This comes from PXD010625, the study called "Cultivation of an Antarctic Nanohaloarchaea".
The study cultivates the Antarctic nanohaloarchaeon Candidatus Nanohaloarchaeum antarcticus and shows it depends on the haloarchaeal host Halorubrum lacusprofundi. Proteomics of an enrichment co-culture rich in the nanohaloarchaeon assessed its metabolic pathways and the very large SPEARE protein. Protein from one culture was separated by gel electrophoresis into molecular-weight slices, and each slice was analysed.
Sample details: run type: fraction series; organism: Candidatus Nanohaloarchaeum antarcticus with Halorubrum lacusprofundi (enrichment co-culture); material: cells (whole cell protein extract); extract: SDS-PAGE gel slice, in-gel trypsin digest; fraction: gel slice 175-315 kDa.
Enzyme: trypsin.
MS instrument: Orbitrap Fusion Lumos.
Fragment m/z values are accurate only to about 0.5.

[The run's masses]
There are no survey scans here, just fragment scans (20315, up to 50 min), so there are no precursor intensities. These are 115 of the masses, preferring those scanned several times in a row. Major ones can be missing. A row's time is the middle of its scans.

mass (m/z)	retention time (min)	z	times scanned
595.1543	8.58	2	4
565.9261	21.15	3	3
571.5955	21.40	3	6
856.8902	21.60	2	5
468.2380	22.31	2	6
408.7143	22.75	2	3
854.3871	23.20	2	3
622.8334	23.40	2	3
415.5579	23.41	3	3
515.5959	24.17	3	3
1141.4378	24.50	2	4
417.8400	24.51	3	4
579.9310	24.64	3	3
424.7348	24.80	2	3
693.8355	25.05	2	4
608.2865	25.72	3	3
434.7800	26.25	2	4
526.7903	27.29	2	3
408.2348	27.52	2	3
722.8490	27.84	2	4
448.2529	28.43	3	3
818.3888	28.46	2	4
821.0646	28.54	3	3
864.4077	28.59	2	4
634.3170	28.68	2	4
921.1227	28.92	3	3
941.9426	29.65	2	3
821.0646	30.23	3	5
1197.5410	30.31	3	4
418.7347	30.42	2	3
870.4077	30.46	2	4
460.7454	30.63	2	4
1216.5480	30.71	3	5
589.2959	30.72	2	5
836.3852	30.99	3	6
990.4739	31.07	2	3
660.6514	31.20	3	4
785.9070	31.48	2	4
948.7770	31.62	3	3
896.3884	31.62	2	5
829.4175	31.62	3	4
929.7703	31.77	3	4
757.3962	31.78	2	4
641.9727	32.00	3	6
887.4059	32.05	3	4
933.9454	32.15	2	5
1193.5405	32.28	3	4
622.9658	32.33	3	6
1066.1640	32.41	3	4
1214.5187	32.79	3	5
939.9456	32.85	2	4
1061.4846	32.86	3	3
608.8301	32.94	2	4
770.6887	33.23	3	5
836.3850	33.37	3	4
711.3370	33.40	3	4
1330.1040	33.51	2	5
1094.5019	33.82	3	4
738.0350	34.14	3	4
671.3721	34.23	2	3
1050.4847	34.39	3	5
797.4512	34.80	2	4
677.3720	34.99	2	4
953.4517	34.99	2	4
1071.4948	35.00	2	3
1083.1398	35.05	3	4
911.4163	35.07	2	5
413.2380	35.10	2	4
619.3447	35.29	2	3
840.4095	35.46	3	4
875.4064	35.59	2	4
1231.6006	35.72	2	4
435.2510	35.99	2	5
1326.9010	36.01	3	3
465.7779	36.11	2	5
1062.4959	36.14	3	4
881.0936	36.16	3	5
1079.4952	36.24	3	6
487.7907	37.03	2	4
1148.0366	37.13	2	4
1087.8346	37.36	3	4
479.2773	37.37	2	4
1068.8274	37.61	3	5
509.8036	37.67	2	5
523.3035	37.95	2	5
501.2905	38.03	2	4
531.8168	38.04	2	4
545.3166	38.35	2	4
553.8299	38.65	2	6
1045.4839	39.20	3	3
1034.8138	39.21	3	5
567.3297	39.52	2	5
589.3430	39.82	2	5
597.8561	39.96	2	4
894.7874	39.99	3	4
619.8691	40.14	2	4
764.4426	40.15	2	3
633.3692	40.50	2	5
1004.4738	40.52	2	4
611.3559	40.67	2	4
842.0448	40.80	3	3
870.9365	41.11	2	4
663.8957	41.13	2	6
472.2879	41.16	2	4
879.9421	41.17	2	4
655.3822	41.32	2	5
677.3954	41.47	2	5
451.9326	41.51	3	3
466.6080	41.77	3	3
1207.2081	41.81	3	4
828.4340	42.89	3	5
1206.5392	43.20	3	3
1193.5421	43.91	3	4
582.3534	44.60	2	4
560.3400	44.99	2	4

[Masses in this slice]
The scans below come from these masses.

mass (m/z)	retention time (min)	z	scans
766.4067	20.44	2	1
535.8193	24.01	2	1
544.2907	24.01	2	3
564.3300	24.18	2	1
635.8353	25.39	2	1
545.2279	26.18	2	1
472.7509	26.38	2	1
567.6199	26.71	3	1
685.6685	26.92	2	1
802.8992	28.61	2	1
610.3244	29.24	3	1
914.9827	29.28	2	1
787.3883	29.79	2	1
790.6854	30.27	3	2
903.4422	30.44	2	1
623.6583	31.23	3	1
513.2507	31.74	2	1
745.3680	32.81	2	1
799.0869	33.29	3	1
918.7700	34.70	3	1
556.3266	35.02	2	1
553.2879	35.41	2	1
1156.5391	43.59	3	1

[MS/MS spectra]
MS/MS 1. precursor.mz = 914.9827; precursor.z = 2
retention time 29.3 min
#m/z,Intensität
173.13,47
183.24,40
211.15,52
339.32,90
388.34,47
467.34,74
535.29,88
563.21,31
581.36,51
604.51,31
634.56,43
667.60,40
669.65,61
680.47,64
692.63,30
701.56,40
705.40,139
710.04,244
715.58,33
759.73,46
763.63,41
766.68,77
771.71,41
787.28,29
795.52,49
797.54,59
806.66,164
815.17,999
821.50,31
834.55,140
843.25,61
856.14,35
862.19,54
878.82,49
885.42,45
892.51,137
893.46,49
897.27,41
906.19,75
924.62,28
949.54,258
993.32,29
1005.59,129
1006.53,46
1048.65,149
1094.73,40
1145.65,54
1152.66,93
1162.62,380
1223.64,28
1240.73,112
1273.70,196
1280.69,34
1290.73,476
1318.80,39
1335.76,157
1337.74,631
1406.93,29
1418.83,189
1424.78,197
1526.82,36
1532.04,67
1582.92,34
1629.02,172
Call: TVPLKQNVDEAVSLC(+57.02)R
How sure: 99%
What each peak is:
a2	173.13
b2-H2O	183.24
y4	535.29
y5	634.56
b6	667.60
y6	705.40
y12²⁺	710.04
b7-H2O	763.63
y13²⁺	766.68
y14²⁺	815.17
y7	834.55
precursor-H2O²⁺	906.19
y8	949.54
y9	1048.65
y10-NH3	1145.65
y10	1162.62
y11-NH3	1273.70
y11	1290.73
y12	1418.83
y13	1532.04
y14	1629.02

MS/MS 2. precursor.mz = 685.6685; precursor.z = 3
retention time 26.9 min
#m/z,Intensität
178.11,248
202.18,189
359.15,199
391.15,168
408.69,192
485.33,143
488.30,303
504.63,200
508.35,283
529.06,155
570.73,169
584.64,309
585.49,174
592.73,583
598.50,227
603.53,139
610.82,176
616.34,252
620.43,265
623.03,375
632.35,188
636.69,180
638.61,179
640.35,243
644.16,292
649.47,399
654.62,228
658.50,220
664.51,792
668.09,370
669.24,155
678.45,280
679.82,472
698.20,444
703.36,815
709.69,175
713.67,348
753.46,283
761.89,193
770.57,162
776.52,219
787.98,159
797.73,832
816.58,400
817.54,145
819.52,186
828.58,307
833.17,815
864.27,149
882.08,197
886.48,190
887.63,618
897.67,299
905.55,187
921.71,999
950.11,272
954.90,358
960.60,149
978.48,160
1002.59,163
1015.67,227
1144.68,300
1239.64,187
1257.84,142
Call: MDQASQHLEQAISKEPSR
How sure: 99%
What each peak is:
y3	359.15
y4	488.30
y9²⁺ or y13³⁺	508.35
b10²⁺	584.64
y5	616.34
b11²⁺ or y11-H2O²⁺	620.43
b12-H2O²⁺	668.09
precursor-H2O³⁺	679.82
y12²⁺	698.20
y6	703.36
y13²⁺	761.89
y7	816.58
y7 13C	817.54
y8	887.63
b16²⁺	897.67
y9	1015.67
y10	1144.68
b11	1239.64
y11	1257.84

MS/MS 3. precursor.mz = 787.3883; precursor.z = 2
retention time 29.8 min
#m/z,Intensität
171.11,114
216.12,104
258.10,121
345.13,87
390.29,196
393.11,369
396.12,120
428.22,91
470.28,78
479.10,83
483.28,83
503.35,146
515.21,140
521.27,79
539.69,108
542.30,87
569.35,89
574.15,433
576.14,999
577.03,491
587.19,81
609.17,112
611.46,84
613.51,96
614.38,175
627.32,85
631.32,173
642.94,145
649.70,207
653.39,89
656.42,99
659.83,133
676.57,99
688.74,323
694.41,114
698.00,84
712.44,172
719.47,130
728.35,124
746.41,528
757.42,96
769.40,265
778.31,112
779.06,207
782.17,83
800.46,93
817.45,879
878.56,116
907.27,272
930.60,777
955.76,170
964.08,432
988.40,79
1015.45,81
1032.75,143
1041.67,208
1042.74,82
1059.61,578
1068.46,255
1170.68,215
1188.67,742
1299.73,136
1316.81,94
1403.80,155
Call: GLSQEELADQLNEK
How sure: 99%
What each peak is:
b2	171.11
b3	258.10
y3	390.29
y4	503.35
b5	515.21
y9-H2O²⁺	521.27
y5-NH3	614.38
b6-NH3	627.32
y5	631.32
y6	746.41
b7	757.42
precursor-H2O²⁺	778.31
y7-NH3 or a8	800.46
y7	817.45
y8	930.60
y9	1059.61
y10-H2O	1170.68
y10	1188.67
y11	1316.81
y12	1403.80

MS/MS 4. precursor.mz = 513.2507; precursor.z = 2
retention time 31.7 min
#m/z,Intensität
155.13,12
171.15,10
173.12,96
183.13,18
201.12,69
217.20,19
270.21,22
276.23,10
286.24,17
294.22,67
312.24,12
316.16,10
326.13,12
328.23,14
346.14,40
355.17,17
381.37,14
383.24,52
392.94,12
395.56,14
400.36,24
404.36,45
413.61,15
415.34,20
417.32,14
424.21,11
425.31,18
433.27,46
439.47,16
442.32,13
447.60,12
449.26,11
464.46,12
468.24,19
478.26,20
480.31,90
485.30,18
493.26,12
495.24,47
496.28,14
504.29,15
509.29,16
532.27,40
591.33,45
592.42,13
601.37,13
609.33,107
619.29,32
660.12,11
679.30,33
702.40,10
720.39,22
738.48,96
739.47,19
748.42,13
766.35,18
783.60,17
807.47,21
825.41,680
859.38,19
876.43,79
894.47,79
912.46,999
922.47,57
Call: LSSEEWFK
How sure: 99%
What each peak is:
a2	173.12
b2	201.12
b3-H2O	270.21
y2	294.22
y6-H2O²⁺	404.36
y3	480.31
y4-H2O	591.33
y4-H2O 13C	592.42
y4	609.33
y5-H2O	720.39
y5	738.48
y5 13C	739.47
y6-H2O	807.47
y6	825.41
y7-H2O	894.47
y7	912.46

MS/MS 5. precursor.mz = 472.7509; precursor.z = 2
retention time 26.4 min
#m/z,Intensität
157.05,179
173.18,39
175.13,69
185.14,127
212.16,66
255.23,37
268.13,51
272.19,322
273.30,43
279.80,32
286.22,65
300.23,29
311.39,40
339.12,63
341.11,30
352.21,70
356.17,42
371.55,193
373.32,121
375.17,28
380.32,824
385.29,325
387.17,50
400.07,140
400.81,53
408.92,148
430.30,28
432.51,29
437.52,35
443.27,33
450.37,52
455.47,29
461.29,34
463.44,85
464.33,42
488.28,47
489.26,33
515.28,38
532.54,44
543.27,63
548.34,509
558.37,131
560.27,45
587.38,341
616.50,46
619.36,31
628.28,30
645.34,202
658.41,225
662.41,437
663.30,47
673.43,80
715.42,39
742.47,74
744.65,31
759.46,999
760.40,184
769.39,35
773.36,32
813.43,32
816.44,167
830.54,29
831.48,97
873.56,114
Call: AGGPNYLPR
How sure: 99%
What each peak is:
y1-H2O	157.05
y1	175.13
y2	272.19
y6²⁺	380.32
y3	385.29
y7²⁺	408.92
b6-NH3	543.27
y4	548.34
b6	560.27
y5-NH3 or a7	645.34
y5	662.41
y5 13C	663.30
b7	673.43
y6	759.46
y6 13C	760.40
y7	816.44
y8	873.56

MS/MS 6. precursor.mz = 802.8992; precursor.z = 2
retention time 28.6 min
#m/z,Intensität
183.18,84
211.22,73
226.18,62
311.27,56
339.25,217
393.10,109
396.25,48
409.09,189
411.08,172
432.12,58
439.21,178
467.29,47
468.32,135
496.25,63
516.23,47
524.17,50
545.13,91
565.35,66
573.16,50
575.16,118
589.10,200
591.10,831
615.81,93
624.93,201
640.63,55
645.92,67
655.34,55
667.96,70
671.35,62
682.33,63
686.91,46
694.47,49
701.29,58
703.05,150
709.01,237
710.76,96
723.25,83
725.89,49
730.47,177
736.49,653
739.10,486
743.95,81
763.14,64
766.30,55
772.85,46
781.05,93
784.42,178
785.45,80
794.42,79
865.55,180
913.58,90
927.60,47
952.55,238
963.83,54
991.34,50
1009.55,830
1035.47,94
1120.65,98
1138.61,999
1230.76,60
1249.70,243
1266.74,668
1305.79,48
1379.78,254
Call: GAPLQEGSEPSITYR
How sure: 99%
What each peak is:
b3	226.18
a4	311.27
b4	339.25
y3	439.21
b5	467.29
y11-H2O²⁺	624.93
y6	736.49
y13²⁺	739.10
y7	865.55
y8	952.55
y9	1009.55
b11-H2O	1035.47
y10-H2O	1120.65
y10	1138.61
b13-H2O	1249.70
y11	1266.74
y12	1379.78

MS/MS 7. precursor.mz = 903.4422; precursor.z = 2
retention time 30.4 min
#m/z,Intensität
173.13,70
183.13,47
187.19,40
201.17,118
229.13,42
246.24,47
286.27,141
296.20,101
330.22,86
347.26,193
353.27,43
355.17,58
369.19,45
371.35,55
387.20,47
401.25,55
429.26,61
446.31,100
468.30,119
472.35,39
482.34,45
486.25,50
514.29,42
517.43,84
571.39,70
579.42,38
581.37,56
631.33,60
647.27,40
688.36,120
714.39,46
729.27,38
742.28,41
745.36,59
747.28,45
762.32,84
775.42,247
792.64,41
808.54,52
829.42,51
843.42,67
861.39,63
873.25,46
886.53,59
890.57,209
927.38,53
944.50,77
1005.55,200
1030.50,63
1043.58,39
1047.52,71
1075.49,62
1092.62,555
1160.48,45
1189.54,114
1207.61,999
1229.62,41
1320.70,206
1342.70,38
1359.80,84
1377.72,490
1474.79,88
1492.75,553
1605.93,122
Call: EAVSVLDSADIEVTDSR
How sure: 90%
What each peak is:
a2	173.13
b2-H2O	183.13
b2	201.17
b4-H2O	369.19
b4	387.20
b5-H2O	468.30
b5	486.25
a6	571.39
b6-H2O	581.37
y6-H2O	688.36
b7	714.39
y9	1005.55
y10-NH3	1075.49
y10	1092.62
y11-H2O	1189.54
y11	1207.61
b12	1229.62
y12	1320.70
y15	1605.93

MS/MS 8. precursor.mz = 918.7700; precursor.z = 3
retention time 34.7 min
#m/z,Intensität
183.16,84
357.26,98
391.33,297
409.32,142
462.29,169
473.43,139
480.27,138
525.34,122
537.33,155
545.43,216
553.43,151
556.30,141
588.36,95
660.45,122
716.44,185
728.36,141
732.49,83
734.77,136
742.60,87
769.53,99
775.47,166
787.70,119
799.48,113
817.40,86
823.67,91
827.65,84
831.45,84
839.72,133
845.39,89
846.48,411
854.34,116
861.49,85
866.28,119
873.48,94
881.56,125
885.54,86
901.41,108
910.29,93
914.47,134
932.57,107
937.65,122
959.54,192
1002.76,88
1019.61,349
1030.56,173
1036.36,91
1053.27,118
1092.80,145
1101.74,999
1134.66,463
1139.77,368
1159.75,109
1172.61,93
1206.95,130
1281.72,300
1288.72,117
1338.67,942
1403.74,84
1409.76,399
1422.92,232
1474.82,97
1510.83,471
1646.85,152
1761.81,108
Call: VGEGPLPTELDGDADEEALADDIREK
How sure: 99%
What each peak is:
y8²⁺	480.27
a6	525.34
y4	545.43
b6	553.43
y16³⁺	588.36
y5	660.45
y20³⁺	734.77
y6	775.47
y7	846.48
y16²⁺	881.56
y8	959.54
y18²⁺	1002.76
y9	1030.56
y19²⁺	1053.27
y20-H2O²⁺	1092.80
y20²⁺	1101.74
y10	1159.75
y22²⁺	1206.95
y11	1288.72
y12	1403.74
y13	1474.82
y15	1646.85
y16	1761.81

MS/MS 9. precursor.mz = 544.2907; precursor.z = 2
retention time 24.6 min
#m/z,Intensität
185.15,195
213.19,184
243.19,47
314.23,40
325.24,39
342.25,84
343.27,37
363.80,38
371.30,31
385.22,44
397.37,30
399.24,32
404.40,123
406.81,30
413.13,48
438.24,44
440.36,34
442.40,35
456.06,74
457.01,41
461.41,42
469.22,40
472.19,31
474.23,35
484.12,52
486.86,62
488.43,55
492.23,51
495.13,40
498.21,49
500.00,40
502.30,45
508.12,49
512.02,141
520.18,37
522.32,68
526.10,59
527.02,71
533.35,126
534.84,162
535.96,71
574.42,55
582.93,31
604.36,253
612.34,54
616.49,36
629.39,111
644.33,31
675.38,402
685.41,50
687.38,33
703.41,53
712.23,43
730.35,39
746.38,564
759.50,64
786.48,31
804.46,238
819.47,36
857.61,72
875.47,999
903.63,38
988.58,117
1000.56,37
Call: VIEAKENER
How sure: 75%
What each peak is:
a2	185.15
b2	213.19
a3	314.23
b3	342.25
y7²⁺	438.24
y5	675.38
y6	746.38
y7	875.47
y8	988.58

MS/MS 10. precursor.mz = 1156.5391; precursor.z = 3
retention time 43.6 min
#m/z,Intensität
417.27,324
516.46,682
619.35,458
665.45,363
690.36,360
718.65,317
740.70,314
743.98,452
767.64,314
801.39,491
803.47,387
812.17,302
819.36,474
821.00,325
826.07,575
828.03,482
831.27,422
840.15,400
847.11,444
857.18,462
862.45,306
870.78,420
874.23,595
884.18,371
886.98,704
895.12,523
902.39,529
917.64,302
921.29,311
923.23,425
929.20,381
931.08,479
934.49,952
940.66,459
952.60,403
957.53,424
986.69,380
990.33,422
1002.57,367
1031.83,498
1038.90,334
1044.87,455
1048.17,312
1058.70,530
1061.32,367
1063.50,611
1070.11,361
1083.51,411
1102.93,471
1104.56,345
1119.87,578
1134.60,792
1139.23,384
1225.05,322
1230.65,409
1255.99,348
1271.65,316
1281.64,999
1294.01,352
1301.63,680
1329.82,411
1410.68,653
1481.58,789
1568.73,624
Call: M(+15.99)VLGVSDIAEAQVLTQDLSAEFAEDEANNDEK
How sure: 99%
What each peak is:
b4	417.27
b5	516.46
y5	619.35
y6	690.36
y7	819.36
y8	934.49
y9	1063.50
y19²⁺	1070.11
y20²⁺	1119.87
y10	1134.60
b12	1230.65
y11	1281.64
b13	1329.82
y12	1410.68
y13	1481.58
y14	1568.73

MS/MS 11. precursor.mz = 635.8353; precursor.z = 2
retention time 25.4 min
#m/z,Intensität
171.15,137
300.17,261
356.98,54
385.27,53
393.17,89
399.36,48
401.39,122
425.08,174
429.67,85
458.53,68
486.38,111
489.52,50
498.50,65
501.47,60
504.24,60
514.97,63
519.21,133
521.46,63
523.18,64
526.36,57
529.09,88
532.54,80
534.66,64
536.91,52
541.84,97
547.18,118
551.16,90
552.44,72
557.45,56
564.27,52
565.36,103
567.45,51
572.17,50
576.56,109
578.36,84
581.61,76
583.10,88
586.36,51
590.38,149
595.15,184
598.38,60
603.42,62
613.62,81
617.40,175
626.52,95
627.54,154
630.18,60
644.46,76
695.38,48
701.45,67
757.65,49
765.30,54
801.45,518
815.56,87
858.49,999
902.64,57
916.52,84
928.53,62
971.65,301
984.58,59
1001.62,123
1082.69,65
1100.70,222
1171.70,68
Call: VAELGPNASGVEK
How sure: 99%
What each peak is:
b2	171.15
b3	300.17
a4	385.27
y8²⁺	401.39
y9²⁺	429.67
y10²⁺	486.38
y5	519.21
y11-H2O²⁺	541.84
y11²⁺	551.16
b6	567.45
y12²⁺	586.36
y6	590.38
y8	801.45
y9	858.49
y10	971.65
y11-H2O	1082.69
y11	1100.70
y12	1171.70

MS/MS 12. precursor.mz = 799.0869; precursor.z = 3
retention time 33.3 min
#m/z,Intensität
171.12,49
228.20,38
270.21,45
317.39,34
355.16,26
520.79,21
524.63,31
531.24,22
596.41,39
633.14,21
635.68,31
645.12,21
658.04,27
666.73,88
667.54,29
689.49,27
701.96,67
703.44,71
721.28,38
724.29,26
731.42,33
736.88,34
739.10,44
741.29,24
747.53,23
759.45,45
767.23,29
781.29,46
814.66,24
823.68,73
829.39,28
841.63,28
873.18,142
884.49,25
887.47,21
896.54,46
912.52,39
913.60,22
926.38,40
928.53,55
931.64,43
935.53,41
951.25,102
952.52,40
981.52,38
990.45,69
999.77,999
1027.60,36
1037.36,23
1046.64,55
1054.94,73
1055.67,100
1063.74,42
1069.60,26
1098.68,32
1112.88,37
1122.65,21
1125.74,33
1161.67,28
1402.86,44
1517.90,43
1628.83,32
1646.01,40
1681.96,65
Call: AVVQPGVVQDQLDDRLTEDGLK
How sure: 99%
What each peak is:
b2	171.12
b3	270.21
y3	317.39
b13-H2O²⁺ or y18³⁺	666.73
y12²⁺	701.96
y13²⁺	759.45
y14²⁺	823.68
y15²⁺	873.18
y8	931.64
y17²⁺	951.25
y18²⁺	999.77
y9	1046.64
y19²⁺	1063.74
y10	1161.67
y12	1402.86
y13	1517.90
y14	1646.01

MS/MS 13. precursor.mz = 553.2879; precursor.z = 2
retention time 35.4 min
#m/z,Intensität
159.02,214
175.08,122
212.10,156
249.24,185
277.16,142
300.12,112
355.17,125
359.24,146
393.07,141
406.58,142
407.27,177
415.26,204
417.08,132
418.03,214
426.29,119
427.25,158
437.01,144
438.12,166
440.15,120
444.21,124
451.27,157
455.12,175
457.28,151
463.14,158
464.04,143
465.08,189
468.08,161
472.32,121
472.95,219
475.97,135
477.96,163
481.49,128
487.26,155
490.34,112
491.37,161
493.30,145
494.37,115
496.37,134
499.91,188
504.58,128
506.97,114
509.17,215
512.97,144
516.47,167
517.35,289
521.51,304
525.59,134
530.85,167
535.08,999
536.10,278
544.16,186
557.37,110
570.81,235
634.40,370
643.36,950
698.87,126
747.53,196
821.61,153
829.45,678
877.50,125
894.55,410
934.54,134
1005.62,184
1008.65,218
Call: no confident match

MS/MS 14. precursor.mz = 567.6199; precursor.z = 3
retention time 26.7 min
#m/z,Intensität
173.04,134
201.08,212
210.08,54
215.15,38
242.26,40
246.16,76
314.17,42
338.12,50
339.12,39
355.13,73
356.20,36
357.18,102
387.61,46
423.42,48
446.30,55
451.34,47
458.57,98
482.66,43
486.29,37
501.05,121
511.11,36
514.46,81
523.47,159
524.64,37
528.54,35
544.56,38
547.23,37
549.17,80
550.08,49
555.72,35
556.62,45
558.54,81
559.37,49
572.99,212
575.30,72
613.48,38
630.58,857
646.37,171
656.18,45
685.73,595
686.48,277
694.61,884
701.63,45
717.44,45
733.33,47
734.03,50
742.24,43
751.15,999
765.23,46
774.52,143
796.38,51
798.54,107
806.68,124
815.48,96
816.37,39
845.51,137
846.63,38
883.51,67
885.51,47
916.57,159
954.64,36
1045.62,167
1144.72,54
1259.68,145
Call: AEIQDVEAAKAEAEAR
How sure: 99%
What each peak is:
b2	201.08
y2	246.16
b3	314.17
y3-H2O	357.18
y8²⁺	423.42
y4	446.30
y9²⁺	458.57
y14³⁺	501.05
y10-H2O²⁺	514.46
y10²⁺	523.47
b10²⁺	528.54
y11²⁺	572.99
y5	575.30
y12²⁺	630.58
y6	646.37
y13²⁺	694.61
y14²⁺	751.15
y7	774.52
y15-H2O²⁺	806.68
y15²⁺	815.48
y8	845.51
y8 13C	846.63
y9	916.57
y10	1045.62
y11	1144.72
y12	1259.68

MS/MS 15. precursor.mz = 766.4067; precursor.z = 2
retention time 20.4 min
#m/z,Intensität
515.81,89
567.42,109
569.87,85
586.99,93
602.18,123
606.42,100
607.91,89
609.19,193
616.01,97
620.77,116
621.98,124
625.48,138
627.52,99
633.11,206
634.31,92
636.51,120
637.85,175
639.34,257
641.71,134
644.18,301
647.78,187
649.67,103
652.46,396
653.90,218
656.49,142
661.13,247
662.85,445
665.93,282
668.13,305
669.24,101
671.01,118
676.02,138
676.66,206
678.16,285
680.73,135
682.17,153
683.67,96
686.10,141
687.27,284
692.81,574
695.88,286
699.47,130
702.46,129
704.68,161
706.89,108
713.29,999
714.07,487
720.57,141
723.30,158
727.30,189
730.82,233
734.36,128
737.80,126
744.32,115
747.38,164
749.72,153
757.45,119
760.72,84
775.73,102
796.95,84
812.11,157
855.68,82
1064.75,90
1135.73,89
Call: no confident match

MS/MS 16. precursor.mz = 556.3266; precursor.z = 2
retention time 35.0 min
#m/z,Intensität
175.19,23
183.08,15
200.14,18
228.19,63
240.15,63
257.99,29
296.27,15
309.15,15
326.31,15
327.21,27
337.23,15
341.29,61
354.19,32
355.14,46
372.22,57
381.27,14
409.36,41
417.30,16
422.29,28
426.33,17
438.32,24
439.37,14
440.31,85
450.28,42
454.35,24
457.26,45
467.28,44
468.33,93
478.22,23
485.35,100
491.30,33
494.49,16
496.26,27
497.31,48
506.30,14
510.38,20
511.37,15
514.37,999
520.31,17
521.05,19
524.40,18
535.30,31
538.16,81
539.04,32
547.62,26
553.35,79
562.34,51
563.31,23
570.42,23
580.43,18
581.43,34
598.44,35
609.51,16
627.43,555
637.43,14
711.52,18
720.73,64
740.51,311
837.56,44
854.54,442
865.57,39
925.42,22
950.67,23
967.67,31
Call: GSLNLIPLER
How sure: 99%
What each peak is:
y1	175.19
b3-H2O	240.15
b4-H2O	354.19
b4-NH3	355.14
b4	372.22
y3	417.30
b5-H2O	467.28
b5-NH3	468.33
b5	485.35
y4-H2O	496.26
y4-NH3	497.31
y4	514.37
a6	570.42
b6-NH3	581.43
b6	598.44
y5	627.43
y6	740.51
y7-NH3	837.56
y7	854.54
y8-NH3	950.67
y8	967.67

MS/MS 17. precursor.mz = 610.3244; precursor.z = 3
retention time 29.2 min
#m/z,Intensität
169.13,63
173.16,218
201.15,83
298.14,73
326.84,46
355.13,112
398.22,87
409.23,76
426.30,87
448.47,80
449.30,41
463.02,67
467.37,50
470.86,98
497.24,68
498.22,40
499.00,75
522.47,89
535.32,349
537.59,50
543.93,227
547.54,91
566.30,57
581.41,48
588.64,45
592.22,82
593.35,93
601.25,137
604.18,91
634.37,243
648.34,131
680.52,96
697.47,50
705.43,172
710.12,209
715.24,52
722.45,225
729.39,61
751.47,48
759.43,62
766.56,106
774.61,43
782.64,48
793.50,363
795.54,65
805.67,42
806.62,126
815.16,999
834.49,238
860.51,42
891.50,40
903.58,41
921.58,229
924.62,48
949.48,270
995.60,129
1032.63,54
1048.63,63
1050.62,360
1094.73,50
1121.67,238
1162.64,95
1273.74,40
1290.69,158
Same neutral mass as scan 1, in a different charge state and at about the same time. The peaks in common include scan 1's y7, y8, y9, y10, y11, y12²⁺, y13²⁺ and y14²⁺.
Call: TVPLKQNVDEAVSLC(+57.02)R
How sure: 99%
What each peak is:
a2	173.16
b2	201.15
b3	298.14
y3	448.47
b5-NH3	522.47
y4	535.32
y14³⁺	543.93
y5	634.37
b12²⁺	648.34
y6	705.43
y12²⁺	710.12
y13²⁺	766.56
y14²⁺	815.16
y7	834.49
y8	949.48
b9	995.60
y9	1048.63
y10	1162.64
y11	1290.69

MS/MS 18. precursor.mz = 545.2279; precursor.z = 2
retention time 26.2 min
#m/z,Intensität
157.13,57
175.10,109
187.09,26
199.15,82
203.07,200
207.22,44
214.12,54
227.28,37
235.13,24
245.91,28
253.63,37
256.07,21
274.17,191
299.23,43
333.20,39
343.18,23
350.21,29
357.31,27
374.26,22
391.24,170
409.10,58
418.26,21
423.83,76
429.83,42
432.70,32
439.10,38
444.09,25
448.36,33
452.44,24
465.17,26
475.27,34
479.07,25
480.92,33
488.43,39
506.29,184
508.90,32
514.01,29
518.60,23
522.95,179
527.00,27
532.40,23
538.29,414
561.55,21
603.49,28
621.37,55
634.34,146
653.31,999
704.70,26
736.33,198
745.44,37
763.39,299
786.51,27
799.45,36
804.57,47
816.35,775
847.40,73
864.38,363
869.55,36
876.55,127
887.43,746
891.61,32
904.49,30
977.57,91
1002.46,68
Call: SDAYDFSER
How sure: 99%
What each peak is:
y1-H2O	157.13
y1 or a2	175.10
b2	203.07
b3-H2O	256.07
b3	274.17
y3-NH3	374.26
y3	391.24
y4	538.29
y5	653.31
y6-NH3	799.45
y6	816.35
y7	887.43
y8	1002.46

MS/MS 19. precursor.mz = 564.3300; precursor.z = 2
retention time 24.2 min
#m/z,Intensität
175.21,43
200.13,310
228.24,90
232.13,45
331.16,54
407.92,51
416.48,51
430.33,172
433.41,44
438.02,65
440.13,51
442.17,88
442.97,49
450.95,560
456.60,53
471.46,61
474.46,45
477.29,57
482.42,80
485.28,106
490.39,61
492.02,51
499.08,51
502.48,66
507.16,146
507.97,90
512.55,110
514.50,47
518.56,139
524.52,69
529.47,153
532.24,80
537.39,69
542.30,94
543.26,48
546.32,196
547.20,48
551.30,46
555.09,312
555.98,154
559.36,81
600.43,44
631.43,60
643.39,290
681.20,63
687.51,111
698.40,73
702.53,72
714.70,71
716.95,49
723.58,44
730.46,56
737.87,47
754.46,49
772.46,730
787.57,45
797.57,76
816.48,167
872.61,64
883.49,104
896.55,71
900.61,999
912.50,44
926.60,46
Call: (+57.02)-GLKENVVVGR
How sure: 85%
What each peak is:
y1	175.21
a2	200.13
b2	228.24
y2	232.13
y4	430.33
y8²⁺	450.95
b4	485.28
y5	529.47
precursor-H2O²⁺	555.09
y6	643.39
b6	698.40
y7-H2O	754.46
y7	772.46
b7	797.57
y8-NH3	883.49
b8	896.55
y8	900.61

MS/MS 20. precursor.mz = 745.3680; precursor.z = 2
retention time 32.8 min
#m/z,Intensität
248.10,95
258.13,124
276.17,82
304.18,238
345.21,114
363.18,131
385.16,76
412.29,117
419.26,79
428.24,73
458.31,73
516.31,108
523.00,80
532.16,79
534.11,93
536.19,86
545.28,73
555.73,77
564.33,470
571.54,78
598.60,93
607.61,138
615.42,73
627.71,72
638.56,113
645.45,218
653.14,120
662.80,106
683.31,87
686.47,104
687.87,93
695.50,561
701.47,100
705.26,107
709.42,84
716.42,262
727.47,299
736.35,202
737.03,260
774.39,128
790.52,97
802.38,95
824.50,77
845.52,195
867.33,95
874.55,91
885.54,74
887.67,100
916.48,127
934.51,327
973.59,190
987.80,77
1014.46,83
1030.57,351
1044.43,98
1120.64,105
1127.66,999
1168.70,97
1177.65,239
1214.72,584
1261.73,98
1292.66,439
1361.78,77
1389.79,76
Call: QFSPGGAEALIDER
How sure: 99%
What each peak is:
a2	248.10
b2-H2O	258.13
b2	276.17
y2	304.18
b3-H2O	345.21
b3	363.18
y3	419.26
y11²⁺	564.33
y5	645.45
y6	716.42
precursor-H2O²⁺	736.35
b8	774.39
y7	845.52
y8	916.48
y9	973.59
y10	1030.57
y11	1127.66
b12-H2O	1168.70
y12	1214.72
y13	1361.78

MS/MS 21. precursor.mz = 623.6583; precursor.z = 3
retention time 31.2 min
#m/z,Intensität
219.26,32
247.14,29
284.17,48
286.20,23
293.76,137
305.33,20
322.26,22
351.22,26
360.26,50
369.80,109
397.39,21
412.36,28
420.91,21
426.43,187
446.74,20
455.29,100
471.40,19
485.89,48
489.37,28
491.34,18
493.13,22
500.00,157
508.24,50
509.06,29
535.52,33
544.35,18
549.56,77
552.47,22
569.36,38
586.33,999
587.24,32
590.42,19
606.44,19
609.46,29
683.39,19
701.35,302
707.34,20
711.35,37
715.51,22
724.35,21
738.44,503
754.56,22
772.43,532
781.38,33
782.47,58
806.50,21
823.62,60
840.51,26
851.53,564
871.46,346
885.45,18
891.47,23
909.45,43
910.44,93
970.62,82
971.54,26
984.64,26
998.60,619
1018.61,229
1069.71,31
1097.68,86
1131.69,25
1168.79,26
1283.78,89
Call: GRLQPGEIFVADPEQGR
How sure: 99%
What each peak is:
y5²⁺	293.76
b6²⁺	305.33
y6²⁺	351.22
y3	360.26
b7²⁺	369.80
b8²⁺	426.43
b4	455.29
y4	489.37
b9²⁺	500.00
b10²⁺	549.56
b5	552.47
y5-NH3	569.36
y5	586.33
y5 13C	587.24
b6	609.46
y6	701.35
b7	738.44
y7	772.43
b8	851.53
y8	871.46
a9	970.62
b9	998.60
y9	1018.61
b10	1097.68
y10	1131.69
b11	1168.79
b12	1283.78

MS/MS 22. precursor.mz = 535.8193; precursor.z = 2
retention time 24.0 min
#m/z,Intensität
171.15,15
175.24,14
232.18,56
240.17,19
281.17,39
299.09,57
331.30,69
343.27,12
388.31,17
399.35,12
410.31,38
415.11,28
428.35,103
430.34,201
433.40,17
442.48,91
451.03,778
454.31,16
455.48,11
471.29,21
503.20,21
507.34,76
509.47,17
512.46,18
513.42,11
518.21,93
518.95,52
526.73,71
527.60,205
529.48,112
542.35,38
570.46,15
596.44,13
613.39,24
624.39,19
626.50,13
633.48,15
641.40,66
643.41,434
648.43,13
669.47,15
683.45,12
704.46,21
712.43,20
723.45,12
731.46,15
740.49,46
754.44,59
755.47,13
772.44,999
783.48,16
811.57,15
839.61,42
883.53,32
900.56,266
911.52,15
Against scan 19, the neutral mass is about 57.02 Da lighter. Recurring here: scan 19's y2, y4, y5, y6, y7, y8 and y8²⁺. Moved by the same mass: scan 19's b4 to 428.35, b6 to 641.40, b7 to 740.49, b8 to 839.61.
Call: GLKENVVVGR
How sure: 99%
What each peak is:
y2	232.18
b3-H2O	281.17
y3	331.30
b4-H2O	410.31
b4	428.35
y4	430.34
y8²⁺	451.03
y9²⁺	507.34
precursor-NH3²⁺	527.60
y5	529.48
b5	542.35
a6	613.39
b6	641.40
y6	643.41
a7	712.43
b7	740.49
y7-H2O	754.44
y7	772.44
b8	839.61
y8-NH3	883.53
y8	900.56

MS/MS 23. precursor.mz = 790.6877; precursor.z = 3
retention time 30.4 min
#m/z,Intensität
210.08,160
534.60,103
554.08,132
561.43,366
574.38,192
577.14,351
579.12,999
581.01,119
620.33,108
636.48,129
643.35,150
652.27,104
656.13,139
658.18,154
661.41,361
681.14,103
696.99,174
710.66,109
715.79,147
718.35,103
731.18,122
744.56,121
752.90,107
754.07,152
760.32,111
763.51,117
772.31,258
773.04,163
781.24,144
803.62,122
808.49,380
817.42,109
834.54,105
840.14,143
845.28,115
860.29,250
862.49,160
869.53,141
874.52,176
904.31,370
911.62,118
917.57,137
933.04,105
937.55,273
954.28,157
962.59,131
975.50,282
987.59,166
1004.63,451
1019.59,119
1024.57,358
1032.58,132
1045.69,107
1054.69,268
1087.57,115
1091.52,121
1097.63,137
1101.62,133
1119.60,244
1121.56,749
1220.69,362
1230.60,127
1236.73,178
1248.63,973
Call: NFALREEDGSEPSEFSGNMPR selected as M+1
How sure: 99%
What each peak is:
y10²⁺	561.43
y5	574.38
y6-H2O	643.35
y6	661.41
y7	808.49
y8	937.55
y17²⁺	962.59
b8	975.50
y9	1024.57
b9	1032.58
y19-H2O²⁺	1045.69
y19²⁺	1054.69
b10-H2O	1101.62
b10	1119.60
y10	1121.56
b11-H2O	1230.60
b11	1248.63

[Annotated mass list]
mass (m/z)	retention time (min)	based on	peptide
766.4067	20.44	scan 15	unassigned
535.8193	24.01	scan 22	GLKENVVVGR
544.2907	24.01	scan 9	VIEAKENER (uncertain)
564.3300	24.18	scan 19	(+57.02)-GLKENVVVGR
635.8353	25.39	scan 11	VAELGPNASGVEK
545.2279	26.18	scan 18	SDAYDFSER
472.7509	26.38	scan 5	AGGPNYLPR
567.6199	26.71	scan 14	AEIQDVEAAKAEAEAR
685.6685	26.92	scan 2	MDQASQHLEQAISKEPSR
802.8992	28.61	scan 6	GAPLQEGSEPSITYR
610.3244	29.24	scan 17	TVPLKQNVDEAVSLC(+57.02)R
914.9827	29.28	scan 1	TVPLKQNVDEAVSLC(+57.02)R
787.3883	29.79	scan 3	GLSQEELADQLNEK
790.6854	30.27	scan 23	NFALREEDGSEPSEFSGNMPR selected as M+1
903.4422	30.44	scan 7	EAVSVLDSADIEVTDSR
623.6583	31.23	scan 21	GRLQPGEIFVADPEQGR
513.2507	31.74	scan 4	LSSEEWFK
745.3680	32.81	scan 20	QFSPGGAEALIDER
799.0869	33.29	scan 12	AVVQPGVVQDQLDDRLTEDGLK
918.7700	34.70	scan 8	VGEGPLPTELDGDADEEALADDIREK
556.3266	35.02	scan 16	GSLNLIPLER
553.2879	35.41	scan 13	unassigned
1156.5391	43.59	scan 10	M(+15.99)VLGVSDIAEAQVLTQDLSAEFAEDEANNDEK